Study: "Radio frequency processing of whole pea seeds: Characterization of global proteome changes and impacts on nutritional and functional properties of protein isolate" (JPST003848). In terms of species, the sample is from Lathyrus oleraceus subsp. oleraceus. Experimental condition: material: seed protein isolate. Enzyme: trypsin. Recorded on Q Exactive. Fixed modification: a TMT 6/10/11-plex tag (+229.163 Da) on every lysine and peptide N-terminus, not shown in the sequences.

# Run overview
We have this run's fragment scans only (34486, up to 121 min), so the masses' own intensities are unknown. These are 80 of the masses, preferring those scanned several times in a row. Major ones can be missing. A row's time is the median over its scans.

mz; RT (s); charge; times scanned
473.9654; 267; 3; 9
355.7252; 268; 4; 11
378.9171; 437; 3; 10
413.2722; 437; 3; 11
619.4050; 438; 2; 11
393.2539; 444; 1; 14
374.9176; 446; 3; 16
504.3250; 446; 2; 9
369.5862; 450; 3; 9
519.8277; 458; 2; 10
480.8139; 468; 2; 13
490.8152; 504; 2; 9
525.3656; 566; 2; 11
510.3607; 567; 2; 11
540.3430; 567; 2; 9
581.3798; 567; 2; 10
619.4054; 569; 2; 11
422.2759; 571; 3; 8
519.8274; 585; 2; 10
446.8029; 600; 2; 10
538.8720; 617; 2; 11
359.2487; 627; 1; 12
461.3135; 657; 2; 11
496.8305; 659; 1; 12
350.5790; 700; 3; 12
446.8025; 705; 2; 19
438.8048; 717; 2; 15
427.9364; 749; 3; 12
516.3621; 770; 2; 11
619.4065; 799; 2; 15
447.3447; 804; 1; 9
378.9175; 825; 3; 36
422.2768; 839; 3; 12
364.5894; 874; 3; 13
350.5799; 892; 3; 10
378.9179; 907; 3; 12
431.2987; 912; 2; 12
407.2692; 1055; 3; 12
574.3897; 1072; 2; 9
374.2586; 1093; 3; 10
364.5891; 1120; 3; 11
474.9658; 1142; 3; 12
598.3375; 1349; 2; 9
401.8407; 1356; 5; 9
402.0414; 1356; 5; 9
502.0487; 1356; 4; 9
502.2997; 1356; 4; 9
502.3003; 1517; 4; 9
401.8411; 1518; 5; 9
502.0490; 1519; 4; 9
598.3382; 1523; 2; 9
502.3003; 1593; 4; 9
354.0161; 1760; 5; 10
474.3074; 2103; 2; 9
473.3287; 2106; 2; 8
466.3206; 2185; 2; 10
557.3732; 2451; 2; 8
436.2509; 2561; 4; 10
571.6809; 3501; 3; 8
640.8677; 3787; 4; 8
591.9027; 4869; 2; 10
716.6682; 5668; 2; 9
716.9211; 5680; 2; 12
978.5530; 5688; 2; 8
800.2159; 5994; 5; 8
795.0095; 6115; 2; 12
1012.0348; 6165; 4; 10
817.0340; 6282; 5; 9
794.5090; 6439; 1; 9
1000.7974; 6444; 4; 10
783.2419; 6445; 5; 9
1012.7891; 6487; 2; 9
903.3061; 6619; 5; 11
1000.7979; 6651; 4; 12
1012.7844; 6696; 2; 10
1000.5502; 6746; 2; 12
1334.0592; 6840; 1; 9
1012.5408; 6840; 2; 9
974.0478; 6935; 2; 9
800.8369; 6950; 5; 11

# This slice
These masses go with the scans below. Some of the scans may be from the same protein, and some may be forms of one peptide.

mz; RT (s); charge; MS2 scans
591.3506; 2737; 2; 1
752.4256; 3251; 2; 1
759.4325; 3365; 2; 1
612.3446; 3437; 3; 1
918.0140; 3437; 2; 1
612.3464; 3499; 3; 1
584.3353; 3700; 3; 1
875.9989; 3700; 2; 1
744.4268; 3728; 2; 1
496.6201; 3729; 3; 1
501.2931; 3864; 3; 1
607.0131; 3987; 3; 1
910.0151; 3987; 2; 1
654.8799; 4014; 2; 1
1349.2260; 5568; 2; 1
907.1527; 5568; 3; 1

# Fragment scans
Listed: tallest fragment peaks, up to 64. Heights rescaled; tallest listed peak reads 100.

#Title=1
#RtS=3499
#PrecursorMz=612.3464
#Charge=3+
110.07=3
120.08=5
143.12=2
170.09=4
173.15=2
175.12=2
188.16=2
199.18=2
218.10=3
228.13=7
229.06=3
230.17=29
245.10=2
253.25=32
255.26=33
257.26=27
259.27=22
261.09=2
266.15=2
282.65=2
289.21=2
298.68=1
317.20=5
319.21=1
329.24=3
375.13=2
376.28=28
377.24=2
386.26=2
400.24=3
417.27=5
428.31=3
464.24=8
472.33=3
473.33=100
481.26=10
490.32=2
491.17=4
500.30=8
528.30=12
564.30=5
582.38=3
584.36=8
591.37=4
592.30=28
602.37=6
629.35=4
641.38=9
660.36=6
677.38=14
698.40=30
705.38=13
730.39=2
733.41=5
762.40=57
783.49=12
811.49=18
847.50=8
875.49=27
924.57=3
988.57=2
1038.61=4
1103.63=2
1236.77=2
Interpreted peaks: 228.13: int(IN) | 230.17: tag ion | 261.09: int(ME) | 289.21: a1 | 317.20: b1 | 375.13: int(NME) | 376.28: y1 | 400.24: b2-64 | 464.24: b2 | 473.33: y2 | 528.30: b3-64 | 564.30: a3 | 584.36: y3-18 | 592.30: b3 | 602.37: y3 | 641.38: b4-64 | 677.38: y10-18^2+ | 698.40: b5-64 | 705.38: b4 | 733.41: y4 | 762.40: b5 | 811.49: b6-64 | 875.49: b6 | 924.57: b7-64 | 988.57: b7 | 1038.61: b8-64
Interpretation: SM(ox)QIGLINMEPK, probability 0.99
From: Cupin type-1 domain-containing protein (KIW84_076090, A0A9D4VX01)

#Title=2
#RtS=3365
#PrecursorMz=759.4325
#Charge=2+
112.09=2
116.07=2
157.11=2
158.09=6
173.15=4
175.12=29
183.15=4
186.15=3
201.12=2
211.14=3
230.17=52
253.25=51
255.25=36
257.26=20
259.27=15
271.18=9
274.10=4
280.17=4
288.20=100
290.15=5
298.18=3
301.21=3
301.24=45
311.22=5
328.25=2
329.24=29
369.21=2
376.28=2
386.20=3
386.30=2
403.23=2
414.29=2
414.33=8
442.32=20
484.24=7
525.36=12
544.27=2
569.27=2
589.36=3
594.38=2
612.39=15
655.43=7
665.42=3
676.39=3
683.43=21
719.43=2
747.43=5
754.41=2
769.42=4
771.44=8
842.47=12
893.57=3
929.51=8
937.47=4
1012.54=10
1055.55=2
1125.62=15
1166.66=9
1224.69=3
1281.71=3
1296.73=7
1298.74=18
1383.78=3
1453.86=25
Interpreted peaks: 112.09: imm R-17 | 157.11: y1-18 | 158.09: y1-17 | 175.12: y1 | 183.15: int(PL-28) | 201.12: int(LS) | 211.14: int(PL) | 230.17: tag ion | 271.18: y2-17 | 274.10: int(SAD) | 280.17: int(PLS-18) | 288.20: y2 | 298.18: int(PLS) | 301.24: a1 | 329.24: b1 | 369.21: int(SAPL) | 386.20: y3-17 | 403.23: y3 | 414.33: a2 | 442.32: b2 | 484.24: int(PLSAD) | 525.36: b3-64 | 544.27: y5-17 | 589.36: b3 | 612.39: b4-64 | 676.39: b4 | 683.43: b5-64 | 719.43: a5 | 747.43: b5 | 754.41: y7-17 | 771.44: y7 | 842.47: y8 | 893.57: b7-64 | 929.51: y9 | 1012.54: y10-64 | 1125.62: y11-64 | 1166.66: b10-64
Interpretation: VLM(ox)SAPLSADLR, probability 0.99
From: a variant or close relative of 60S ribosomal protein L26B (KIW84_025013, A0A9D4YIB1)

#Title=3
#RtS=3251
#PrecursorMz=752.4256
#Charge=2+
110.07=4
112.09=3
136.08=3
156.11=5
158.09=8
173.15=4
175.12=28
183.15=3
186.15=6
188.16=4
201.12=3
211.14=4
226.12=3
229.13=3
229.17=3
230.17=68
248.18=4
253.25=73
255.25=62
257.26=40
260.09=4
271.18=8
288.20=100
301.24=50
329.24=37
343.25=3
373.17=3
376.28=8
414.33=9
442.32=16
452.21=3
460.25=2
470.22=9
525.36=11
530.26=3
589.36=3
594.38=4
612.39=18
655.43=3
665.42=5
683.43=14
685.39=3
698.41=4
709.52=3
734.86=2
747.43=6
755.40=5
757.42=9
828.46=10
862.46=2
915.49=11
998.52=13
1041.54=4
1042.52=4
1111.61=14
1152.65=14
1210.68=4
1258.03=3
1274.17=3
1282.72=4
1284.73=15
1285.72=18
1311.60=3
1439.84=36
Interpreted peaks: 112.09: imm R-17 | 158.09: y1-17 | 175.12: y1 | 230.17: tag ion | 260.09: int(SGD) | 271.18: y2-17 | 288.20: y2 | 301.24: a1 | 329.24: b1 | 373.17: int(LSGD) | 414.33: a2 | 442.32: b2 | 460.25: y4 | 470.22: int(PLSGD) | 525.36: b3-64 | 530.26: y5-17 | 589.36: b3 | 612.39: b4-64 | 683.43: b5-64 | 747.43: b5 | 757.42: y7 | 828.46: y8 | 915.49: y9 | 998.52: y10-64 | 1111.61: y11-64 | 1152.65: b10-64
Interpretation: VLM(ox)SAPLSGDLR, probability 0.99
From: 60S ribosomal protein L26B (KIW84_025013, A0A9D4YIB1)

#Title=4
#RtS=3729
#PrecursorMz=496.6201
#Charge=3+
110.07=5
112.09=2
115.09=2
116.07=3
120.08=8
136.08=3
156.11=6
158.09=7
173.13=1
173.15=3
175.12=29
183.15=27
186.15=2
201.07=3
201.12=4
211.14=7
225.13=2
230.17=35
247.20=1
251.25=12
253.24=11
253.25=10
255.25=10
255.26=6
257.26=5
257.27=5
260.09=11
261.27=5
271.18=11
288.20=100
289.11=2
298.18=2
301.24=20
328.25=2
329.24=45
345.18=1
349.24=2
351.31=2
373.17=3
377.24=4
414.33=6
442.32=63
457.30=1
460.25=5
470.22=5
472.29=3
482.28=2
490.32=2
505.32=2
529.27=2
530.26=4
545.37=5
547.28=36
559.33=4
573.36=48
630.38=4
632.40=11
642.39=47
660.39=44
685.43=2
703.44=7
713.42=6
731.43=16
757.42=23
Relative to scan 3, the neutral mass is about 16.00 Da lighter. The peaks in common include that scan's b1, b2, y1, y2, y4 and y7. Shifted by that mass: that scan's b3 to 573.36, b5 to 731.43.
Interpreted peaks: 112.09: imm R-17 | 158.09: y1-17 | 173.13: int(LS-28) | 175.12: y1 | 183.15: int(PL-28) | 201.12: int(LS) | 211.14: int(PL) | 230.17: tag ion | 260.09: int(SGD) | 271.18: y2-17 | 288.20: y2 | 298.18: int(PLS) | 301.24: a1 | 329.24: b1 | 373.17: int(LSGD) | 414.33: a2 | 442.32: b2 | 460.25: y4 | 470.22: int(PLSGD) | 529.27: y5-18 | 530.26: y5-17 | 545.37: a3 | 547.28: y5 | 573.36: b3 | 632.40: a4 | 642.39: b4-18 | 660.39: b4 | 703.44: a5 | 713.42: b5-18 | 731.43: b5 | 757.42: y7
Interpretation: VLMSAPLSGDLR, probability 0.99
From: 60S ribosomal protein L26B (KIW84_025013, A0A9D4YIB1)

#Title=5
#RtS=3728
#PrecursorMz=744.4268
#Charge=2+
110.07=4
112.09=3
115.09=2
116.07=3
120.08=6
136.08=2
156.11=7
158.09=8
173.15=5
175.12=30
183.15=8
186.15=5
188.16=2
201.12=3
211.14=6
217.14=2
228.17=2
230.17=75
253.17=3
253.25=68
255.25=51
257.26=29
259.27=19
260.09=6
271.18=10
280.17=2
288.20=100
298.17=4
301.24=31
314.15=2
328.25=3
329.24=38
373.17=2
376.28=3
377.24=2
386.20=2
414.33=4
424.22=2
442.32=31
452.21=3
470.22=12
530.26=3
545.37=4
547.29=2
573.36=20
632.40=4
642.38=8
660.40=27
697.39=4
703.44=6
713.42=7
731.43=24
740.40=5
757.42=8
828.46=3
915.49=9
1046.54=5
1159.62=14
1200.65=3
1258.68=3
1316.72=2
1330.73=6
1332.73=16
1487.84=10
Same neutral mass as scan 4, at another charge and at about the same time. Recurring here: scan 4's b2, b3, b4, b5, y1, y2, y5 and y7.
Interpreted peaks: 112.09: imm R-17 | 158.09: y1-17 | 175.12: y1 | 183.15: int(PL-28) | 201.12: int(LS) | 211.14: int(PL) | 230.17: tag ion | 260.09: int(SGD) | 271.18: y2-17 | 280.17: int(PLS-18) | 288.20: y2 | 298.17: int(PLS) | 301.24: a1 | 329.24: b1 | 373.17: int(LSGD) | 386.20: y3-17 | 414.33: a2 | 442.32: b2 | 470.22: int(PLSGD) | 530.26: y5-17 | 545.37: a3 | 547.29: y5 | 573.36: b3 | 632.40: a4 | 642.38: b4-18 | 660.40: b4 | 703.44: a5 | 713.42: b5-18 | 731.43: b5 | 740.40: y7-17 | 757.42: y7 | 828.46: y8 | 915.49: y9 | 1046.54: y10 | 1159.62: y11 | 1200.65: b10 | 1487.84: parent
Interpretation: VLMSAPLSGDLR, probability 0.99
From: 60S ribosomal protein L26B (KIW84_025013, A0A9D4YIB1)

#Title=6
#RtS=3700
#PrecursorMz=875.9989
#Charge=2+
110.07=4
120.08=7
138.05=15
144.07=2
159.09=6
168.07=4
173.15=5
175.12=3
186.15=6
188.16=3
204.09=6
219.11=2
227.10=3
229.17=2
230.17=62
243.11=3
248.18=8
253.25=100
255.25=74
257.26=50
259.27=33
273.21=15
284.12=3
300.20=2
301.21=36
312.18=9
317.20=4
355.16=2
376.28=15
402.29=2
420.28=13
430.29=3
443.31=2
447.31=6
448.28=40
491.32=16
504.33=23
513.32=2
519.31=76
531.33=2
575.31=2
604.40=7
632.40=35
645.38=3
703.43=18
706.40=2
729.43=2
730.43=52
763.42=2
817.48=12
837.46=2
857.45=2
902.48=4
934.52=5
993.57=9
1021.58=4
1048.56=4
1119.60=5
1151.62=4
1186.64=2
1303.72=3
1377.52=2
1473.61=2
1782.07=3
Interpreted peaks: 120.08: imm F | 219.11: int(FA) | 227.10: int(PE) | 230.17: tag ion | 243.11: int(ANG) | 273.21: a1 | 284.12: int(PEG) | 301.21: b1 | 355.16: int(PEGA) | 376.28: y1 | 420.28: a2 | 430.29: y2-17 | 447.31: y2 | 448.28: b2 | 491.32: a3 | 504.33: y3 | 519.31: b3 | 604.40: a4 | 632.40: b4 | 703.43: b5 | 730.43: y5 | 817.48: b6 | 934.52: y7 | 993.57: a8 | 1021.58: b8 | 1048.56: y8 | 1119.60: y9 | 1303.72: y11
Interpretation: AFAIANGFPEGAK, probability 0.99
From: Gfo/Idh/MocA-like oxidoreductase N-terminal domain-containing protein (KIW84_012615, A0A9D5GWY1)

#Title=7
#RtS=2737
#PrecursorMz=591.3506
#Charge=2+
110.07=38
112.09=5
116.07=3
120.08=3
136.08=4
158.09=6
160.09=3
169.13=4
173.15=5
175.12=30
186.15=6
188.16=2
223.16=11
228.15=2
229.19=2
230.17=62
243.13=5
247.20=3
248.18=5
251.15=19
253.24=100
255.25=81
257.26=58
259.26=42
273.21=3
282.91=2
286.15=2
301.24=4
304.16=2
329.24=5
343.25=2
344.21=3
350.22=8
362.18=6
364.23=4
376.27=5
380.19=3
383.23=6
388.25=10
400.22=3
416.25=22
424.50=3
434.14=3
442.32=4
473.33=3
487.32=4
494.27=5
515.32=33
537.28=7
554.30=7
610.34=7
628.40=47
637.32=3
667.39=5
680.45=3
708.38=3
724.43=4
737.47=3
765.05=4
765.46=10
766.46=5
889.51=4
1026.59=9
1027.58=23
Interpreted peaks: 110.07: imm H | 112.09: imm R-17 | 158.09: y1-17 | 175.12: y1 | 230.17: tag ion | 286.15: y2-18 | 304.16: y2 | 350.22: int(VIH) | 362.18: int(HIE-18) | 364.23: int(IHI) | 380.19: int(HIE) | 383.23: b4^2+ | 388.25: a1 | 400.22: y3-17 | 416.25: b1 | 487.32: a2 | 515.32: b2 | 537.28: y4-17 | 554.30: y4 | 628.40: b3 | 667.39: y5 | 737.47: a4 | 765.46: b4 | 766.46: y6
Interpretation: WVIHIER, probability 0.99
From: 60S ribosomal protein L26B (KIW84_025013, A0A9D4YIB1)

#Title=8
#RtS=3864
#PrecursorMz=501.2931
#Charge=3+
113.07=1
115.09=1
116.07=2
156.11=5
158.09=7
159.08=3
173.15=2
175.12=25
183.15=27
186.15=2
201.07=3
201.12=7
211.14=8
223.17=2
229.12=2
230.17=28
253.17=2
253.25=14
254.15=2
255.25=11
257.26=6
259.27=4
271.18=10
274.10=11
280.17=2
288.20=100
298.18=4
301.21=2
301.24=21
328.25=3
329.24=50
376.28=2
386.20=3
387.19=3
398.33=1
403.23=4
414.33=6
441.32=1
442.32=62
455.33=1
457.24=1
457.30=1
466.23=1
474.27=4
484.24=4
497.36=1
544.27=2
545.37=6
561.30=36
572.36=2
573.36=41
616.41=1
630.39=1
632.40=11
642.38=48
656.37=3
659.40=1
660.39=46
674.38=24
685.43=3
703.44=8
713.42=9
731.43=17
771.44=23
Against scan 2, the neutral mass is about 15.99 Da lighter. The peaks in common include scan 2's b1, b2, y1, y2, y3 and y7. Shifted by that mass: scan 2's b3 to 573.36, b4 to 660.39, b5 to 731.43.
Interpreted peaks: 158.09: y1-17 | 159.08: int(SA) | 175.12: y1 | 183.15: int(PL-28) | 201.12: int(LS) | 211.14: int(PL) | 229.12: int(DL) | 230.17: tag ion | 271.18: y2-17 | 274.10: int(SAD) | 280.17: int(PLS-18) | 288.20: y2 | 298.18: int(PLS) | 301.24: a1 | 329.24: b1 | 386.20: y3-17 | 387.19: int(LSAD) | 403.23: y3 | 414.33: a2 | 442.32: b2 | 457.24: y4-17 | 474.27: y4 | 484.24: int(PLSAD) | 544.27: y5-17 | 545.37: a3 | 561.30: y5 | 573.36: b3 | 632.40: a4 | 642.38: b4-18 | 656.37: y6-18 | 660.39: b4 | 674.38: y6 | 703.44: a5 | 713.42: b5-18 | 731.43: b5 | 771.44: y7
Interpretation: VLMSAPLSADLR, probability 0.99
From: a variant or close relative of 60S ribosomal protein L26B (KIW84_025013, A0A9D4YIB1)

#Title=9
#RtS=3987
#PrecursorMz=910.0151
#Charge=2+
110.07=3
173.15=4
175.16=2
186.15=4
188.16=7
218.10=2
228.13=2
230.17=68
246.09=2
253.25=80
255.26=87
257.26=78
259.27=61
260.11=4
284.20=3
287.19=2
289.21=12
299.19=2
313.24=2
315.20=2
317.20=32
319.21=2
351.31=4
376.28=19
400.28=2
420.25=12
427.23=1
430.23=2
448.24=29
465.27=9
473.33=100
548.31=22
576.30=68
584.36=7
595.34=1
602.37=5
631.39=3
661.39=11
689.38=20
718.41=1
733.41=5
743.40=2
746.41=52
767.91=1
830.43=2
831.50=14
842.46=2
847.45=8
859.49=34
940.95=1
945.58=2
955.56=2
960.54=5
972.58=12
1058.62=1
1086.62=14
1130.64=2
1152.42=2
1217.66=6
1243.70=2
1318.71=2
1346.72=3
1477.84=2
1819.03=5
Relative to scan 1, the neutral mass is about 16.00 Da lighter. Recurring here: that scan's b1, y1, y2, y3 and y4. Shifted by that mass: that scan's b2 to 448.24, b3 to 576.30, b4 to 689.38, b5 to 746.41, b6 to 859.49.
Interpreted peaks: 218.10: int(NM-28) | 228.13: int(IN) | 230.17: tag ion | 246.09: int(NM) | 260.11: int(MQ) | 284.20: int(IGL) | 289.21: a1 | 317.20: b1 | 376.28: y1 | 420.25: a2 | 430.23: b2-18 | 448.24: b2 | 473.33: y2 | 548.31: a3 | 576.30: b3 | 584.36: y3-18 | 602.37: y3 | 661.39: a4 | 689.38: b4 | 718.41: a5 | 733.41: y4 | 746.41: b5 | 830.43: y5-17 | 831.50: a6 | 842.46: b6-17 | 847.45: y5 | 859.49: b6 | 960.54: y6 | 972.58: b7 | 1058.62: a8 | 1086.62: b8 | 1130.64: y8 | 1217.66: b9 | 1819.03: parent
Interpretation: SMQIGLINMEPK, probability 0.99
From: Cupin type-1 domain-containing protein (KIW84_076090, A0A9D4VX01)

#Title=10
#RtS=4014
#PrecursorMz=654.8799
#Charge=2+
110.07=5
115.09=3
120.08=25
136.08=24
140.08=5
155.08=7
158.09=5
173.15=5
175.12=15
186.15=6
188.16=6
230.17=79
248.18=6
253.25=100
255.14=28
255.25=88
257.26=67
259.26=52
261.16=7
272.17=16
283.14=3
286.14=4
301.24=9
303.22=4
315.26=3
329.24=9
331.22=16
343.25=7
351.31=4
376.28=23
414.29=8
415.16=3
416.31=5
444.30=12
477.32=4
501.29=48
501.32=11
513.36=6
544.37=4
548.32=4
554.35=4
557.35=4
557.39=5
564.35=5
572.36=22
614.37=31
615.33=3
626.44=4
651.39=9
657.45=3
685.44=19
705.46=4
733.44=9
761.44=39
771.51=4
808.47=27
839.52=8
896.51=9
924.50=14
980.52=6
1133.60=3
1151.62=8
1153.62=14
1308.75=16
Interpreted peaks: 120.08: imm F | 136.08: imm Y | 158.09: y1-17 | 175.12: y1 | 230.17: tag ion | 255.14: y2-17 | 272.17: y2 | 286.14: int(GDI) | 301.24: a1 | 329.24: b1 | 501.29: b3 | 548.32: y4 | 614.37: b4 | 733.44: a5 | 761.44: b5 | 808.47: y6 | 896.51: a6 | 924.50: b6 | 980.52: y8 | 1308.75: parent
Interpretation: VGDIFYIPR, probability 0.99
From: Cupin type-1 domain-containing protein (KIW84_076090, A0A9D4VX01)

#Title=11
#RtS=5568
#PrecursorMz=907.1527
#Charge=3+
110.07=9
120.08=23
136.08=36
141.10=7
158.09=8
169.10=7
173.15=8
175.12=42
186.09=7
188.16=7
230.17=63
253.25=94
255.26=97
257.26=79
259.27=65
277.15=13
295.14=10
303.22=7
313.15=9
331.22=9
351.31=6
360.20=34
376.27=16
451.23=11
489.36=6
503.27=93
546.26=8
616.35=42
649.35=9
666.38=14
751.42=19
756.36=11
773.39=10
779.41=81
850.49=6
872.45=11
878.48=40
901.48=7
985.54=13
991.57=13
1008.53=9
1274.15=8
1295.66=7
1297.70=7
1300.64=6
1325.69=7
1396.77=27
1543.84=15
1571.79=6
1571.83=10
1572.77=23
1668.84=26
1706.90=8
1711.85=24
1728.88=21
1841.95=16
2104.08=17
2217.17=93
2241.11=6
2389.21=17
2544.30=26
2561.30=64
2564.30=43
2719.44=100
Interpreted peaks: none made
Interpretation: unidentified

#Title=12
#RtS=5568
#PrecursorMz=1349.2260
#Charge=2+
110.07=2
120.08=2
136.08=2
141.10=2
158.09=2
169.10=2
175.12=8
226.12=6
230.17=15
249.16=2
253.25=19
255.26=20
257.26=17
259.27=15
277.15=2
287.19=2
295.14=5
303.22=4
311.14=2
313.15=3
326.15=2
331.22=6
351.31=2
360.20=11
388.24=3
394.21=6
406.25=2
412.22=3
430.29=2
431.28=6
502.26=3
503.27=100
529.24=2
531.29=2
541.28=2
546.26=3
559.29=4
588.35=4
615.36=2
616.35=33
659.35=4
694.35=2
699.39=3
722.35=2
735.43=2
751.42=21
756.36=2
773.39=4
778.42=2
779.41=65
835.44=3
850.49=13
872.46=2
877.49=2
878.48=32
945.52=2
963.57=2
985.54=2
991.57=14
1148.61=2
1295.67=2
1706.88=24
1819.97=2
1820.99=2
Interpreted peaks: 120.08: imm F | 136.08: imm Y | 141.10: int(PA-28) | 158.09: y1-17 | 169.10: int(PA) | 175.12: y1 | 226.12: int(PAG) | 230.17: tag ion | 249.16: int(IY-28) | 277.15: int(IY) | 303.22: a1 | 311.14: int(FY) | 313.15: int(PAGS) | 331.22: b1 | 360.20: y3 | 388.24: b2 | 412.22: int(PAGSV) | 503.27: b3 | 529.24: y5-17 | 546.26: y5 | 559.29: int(PAGSVF) | 588.35: a4 | 616.35: b4 | 659.35: y6 | 751.42: a5 | 756.36: y7-17 | 773.39: y7 | 779.41: b5 | 850.49: a6 | 872.46: y8 | 878.48: b6 | 963.57: a7 | 985.54: y9 | 991.57: b7 | 1148.61: y10 | 1295.67: y11 | 1706.88: y16 | 1819.97: y17 | 1820.99: y17 iso1
Interpretation: TGDIYVIPAGSVFYLVNIGEGQR, probability 0.99
From: Cupin type-1 domain-containing protein (KIW84_076090, A0A9D4VX01)

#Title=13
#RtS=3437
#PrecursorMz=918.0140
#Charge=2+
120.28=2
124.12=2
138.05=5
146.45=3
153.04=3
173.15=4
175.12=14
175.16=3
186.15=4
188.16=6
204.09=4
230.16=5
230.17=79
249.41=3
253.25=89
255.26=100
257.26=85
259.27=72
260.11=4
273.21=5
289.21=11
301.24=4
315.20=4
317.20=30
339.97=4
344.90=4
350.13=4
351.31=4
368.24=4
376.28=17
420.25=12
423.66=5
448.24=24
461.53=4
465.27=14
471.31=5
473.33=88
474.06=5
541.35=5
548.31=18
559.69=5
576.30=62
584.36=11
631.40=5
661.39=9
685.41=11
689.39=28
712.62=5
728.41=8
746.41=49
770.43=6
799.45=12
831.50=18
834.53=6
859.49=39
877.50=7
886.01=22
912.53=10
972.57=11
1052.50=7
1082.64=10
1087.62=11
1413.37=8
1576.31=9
Same neutral mass as scan 1, in a different charge state. A modification may sit on another residue here, which would move the fragments between the two sites. Recurring here: scan 1's b1, y1 and y2.
Interpreted peaks: 230.17: tag ion | 289.21: a1 | 317.20: b1 | 376.28: y1 | 420.25: a2 | 448.24: b2 | 473.33: y2 | 548.31: a3 | 576.30: b3 | 584.36: y3-18 | 661.39: a4 | 685.41: y4-64 | 689.39: b4 | 746.41: b5 | 799.45: y5-64 | 831.50: a6 | 859.49: b6 | 886.01: parent-64^2+ | 912.53: y6-64 | 972.57: b7 | 1082.64: y8-64
Interpretation: SMQIGLINM(ox)EPK, probability 0.99
From: Cupin type-1 domain-containing protein (KIW84_076090, A0A9D4VX01)

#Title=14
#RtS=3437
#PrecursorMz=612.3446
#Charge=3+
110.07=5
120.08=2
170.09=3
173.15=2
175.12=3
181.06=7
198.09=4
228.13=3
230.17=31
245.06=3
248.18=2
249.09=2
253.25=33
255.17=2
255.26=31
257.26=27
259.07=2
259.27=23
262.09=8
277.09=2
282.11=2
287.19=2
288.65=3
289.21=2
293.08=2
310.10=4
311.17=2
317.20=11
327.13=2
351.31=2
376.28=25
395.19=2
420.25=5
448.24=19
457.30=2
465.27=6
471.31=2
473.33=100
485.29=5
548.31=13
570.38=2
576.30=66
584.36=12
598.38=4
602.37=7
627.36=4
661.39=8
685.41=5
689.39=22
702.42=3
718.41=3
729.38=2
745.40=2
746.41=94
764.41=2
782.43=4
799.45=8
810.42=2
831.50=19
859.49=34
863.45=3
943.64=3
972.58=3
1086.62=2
The same neutral mass as scan 13, at another charge and at about the same time. Recurring here: that scan's b2, b3, b4, b5, b6, b7, y1 and y2.
Interpreted peaks: 228.13: int(IN) | 230.17: tag ion | 249.09: int(M(ox)E-28) | 259.07: int(M(ox)E-18) | 262.09: int(NM(ox)) | 277.09: int(M(ox)E) | 289.21: a1 | 317.20: b1 | 376.28: y1 | 420.25: a2 | 448.24: b2 | 473.33: y2 | 548.31: a3 | 576.30: b3 | 584.36: y3-18 | 602.37: y3 | 661.39: a4 | 685.41: y4-64 | 689.39: b4 | 718.41: a5 | 729.38: b5-17 | 746.41: b5 | 799.45: y5-64 | 831.50: a6 | 859.49: b6 | 863.45: y5 | 972.58: b7 | 1086.62: b8
Interpretation: SMQIGLINM(ox)EPK, probability 0.99
From: Cupin type-1 domain-containing protein (KIW84_076090, A0A9D4VX01)

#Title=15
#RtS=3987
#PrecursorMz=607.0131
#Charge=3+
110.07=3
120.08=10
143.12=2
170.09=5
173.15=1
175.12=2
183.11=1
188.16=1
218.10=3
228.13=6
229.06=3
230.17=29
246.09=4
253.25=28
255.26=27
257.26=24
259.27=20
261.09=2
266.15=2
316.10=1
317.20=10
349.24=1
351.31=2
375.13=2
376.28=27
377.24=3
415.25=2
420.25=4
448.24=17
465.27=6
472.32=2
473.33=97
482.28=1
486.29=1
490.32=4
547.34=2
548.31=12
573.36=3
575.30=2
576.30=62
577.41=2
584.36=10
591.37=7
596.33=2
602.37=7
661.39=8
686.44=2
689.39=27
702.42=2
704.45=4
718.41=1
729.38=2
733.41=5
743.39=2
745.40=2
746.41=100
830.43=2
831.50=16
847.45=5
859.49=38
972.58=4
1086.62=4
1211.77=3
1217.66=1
The same neutral mass as scan 9, at another charge and at about the same time. Recurring here: that scan's b7, b8, b9, y1, y2, y3, y4 and y5.
Interpreted peaks: 218.10: int(NM-28) | 228.13: int(IN) | 230.17: tag ion | 246.09: int(NM) | 261.09: int(ME) | 317.20: b1 | 375.13: int(NME) | 376.28: y1 | 415.25: y9^3+ | 420.25: a2 | 448.24: b2 | 473.33: y2 | 548.31: a3 | 576.30: b3 | 584.36: y3-18 | 602.37: y3 | 661.39: a4 | 689.39: b4 | 718.41: a5 | 729.38: b5-17 | 733.41: y4 | 746.41: b5 | 830.43: y5-17 | 831.50: a6 | 847.45: y5 | 859.49: b6 | 972.58: b7 | 1086.62: b8 | 1217.66: b9
Interpretation: SMQIGLINMEPK, probability 0.99
From: Cupin type-1 domain-containing protein (KIW84_076090, A0A9D4VX01)

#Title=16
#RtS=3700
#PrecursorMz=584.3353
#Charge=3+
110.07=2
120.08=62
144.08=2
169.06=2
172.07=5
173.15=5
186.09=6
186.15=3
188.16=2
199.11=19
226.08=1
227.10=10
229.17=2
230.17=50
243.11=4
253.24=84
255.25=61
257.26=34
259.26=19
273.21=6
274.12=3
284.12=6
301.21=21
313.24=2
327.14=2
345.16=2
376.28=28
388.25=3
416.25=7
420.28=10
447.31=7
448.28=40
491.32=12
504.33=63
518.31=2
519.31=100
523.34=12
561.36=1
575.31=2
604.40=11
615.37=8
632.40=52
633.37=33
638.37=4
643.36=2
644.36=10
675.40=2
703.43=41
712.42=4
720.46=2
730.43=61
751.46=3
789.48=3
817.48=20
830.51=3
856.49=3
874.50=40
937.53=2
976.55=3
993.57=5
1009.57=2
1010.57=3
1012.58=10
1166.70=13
The same neutral mass as scan 6, in a different charge state and at about the same time. Recurring here: that scan's b3, b4, b5, b6, y1, y2, y3 and y5.
Interpreted peaks: 120.08: imm F | 144.08: int(NG-28) | 172.07: int(NG) | 186.09: int(AN) | 199.11: int(PE-28) | 227.10: int(PE) | 230.17: tag ion | 243.11: int(ANG) | 273.21: a1 | 284.12: int(PEG) | 301.21: b1 | 376.28: y1 | 420.28: a2 | 447.31: y2 | 448.28: b2 | 491.32: a3 | 504.33: y3 | 519.31: b3 | 604.40: a4 | 615.37: y4-18 | 632.40: b4 | 633.37: y4 | 643.36: y11-18^2+ | 703.43: b5 | 712.42: y5-18 | 730.43: y5 | 789.48: a6 | 817.48: b6 | 856.49: b7-18 | 874.50: b7
Interpretation: AFAIANGFPEGAK, probability 0.99
From: Gfo/Idh/MocA-like oxidoreductase N-terminal domain-containing protein (KIW84_012615, A0A9D5GWY1)

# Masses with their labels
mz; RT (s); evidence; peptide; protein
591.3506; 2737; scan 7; WVIHIER; 60S ribosomal protein L26B (A0A9D4YIB1)
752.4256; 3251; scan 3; VLM(ox)SAPLSGDLR; 60S ribosomal protein L26B (A0A9D4YIB1)
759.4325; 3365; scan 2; VLM(ox)SAPLSADLR; a variant or close relative of 60S ribosomal protein L26B (A0A9D4YIB1)
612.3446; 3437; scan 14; SMQIGLINM(ox)EPK; Cupin type-1 domain-containing protein (A0A9D4VX01)
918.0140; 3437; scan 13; SMQIGLINM(ox)EPK; Cupin type-1 domain-containing protein (A0A9D4VX01)
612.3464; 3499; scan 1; SM(ox)QIGLINMEPK; Cupin type-1 domain-containing protein (A0A9D4VX01)
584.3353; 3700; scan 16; AFAIANGFPEGAK; Gfo/Idh/MocA-like oxidoreductase N-terminal domain-containing protein (A0A9D5GWY1)
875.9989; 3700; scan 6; AFAIANGFPEGAK; Gfo/Idh/MocA-like oxidoreductase N-terminal domain-containing protein (A0A9D5GWY1)
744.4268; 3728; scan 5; VLMSAPLSGDLR; 60S ribosomal protein L26B (A0A9D4YIB1)
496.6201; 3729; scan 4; VLMSAPLSGDLR; 60S ribosomal protein L26B (A0A9D4YIB1)
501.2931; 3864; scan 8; VLMSAPLSADLR; a variant or close relative of 60S ribosomal protein L26B (A0A9D4YIB1)
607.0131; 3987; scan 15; SMQIGLINMEPK; Cupin type-1 domain-containing protein (A0A9D4VX01)
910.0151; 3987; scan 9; SMQIGLINMEPK; Cupin type-1 domain-containing protein (A0A9D4VX01)
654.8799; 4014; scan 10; VGDIFYIPR; Cupin type-1 domain-containing protein (A0A9D4VX01)
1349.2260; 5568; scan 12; TGDIYVIPAGSVFYLVNIGEGQR; Cupin type-1 domain-containing protein (A0A9D4VX01)
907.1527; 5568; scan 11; unlabelled; -

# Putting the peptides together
- Scans 1, 9, 10, 12, 13, 14 and 15: 3 peptides of Cupin type-1 domain-containing protein (KIW84_076090, A0A9D4VX01). These scans cover residues 40-51, 89-111 and 335-343 of its 454 residues.
- Scans 2, 3, 4, 5, 7 and 8: 3 peptides of 60S ribosomal protein L26B (KIW84_025013, A0A9D4YIB1) or of its close relatives.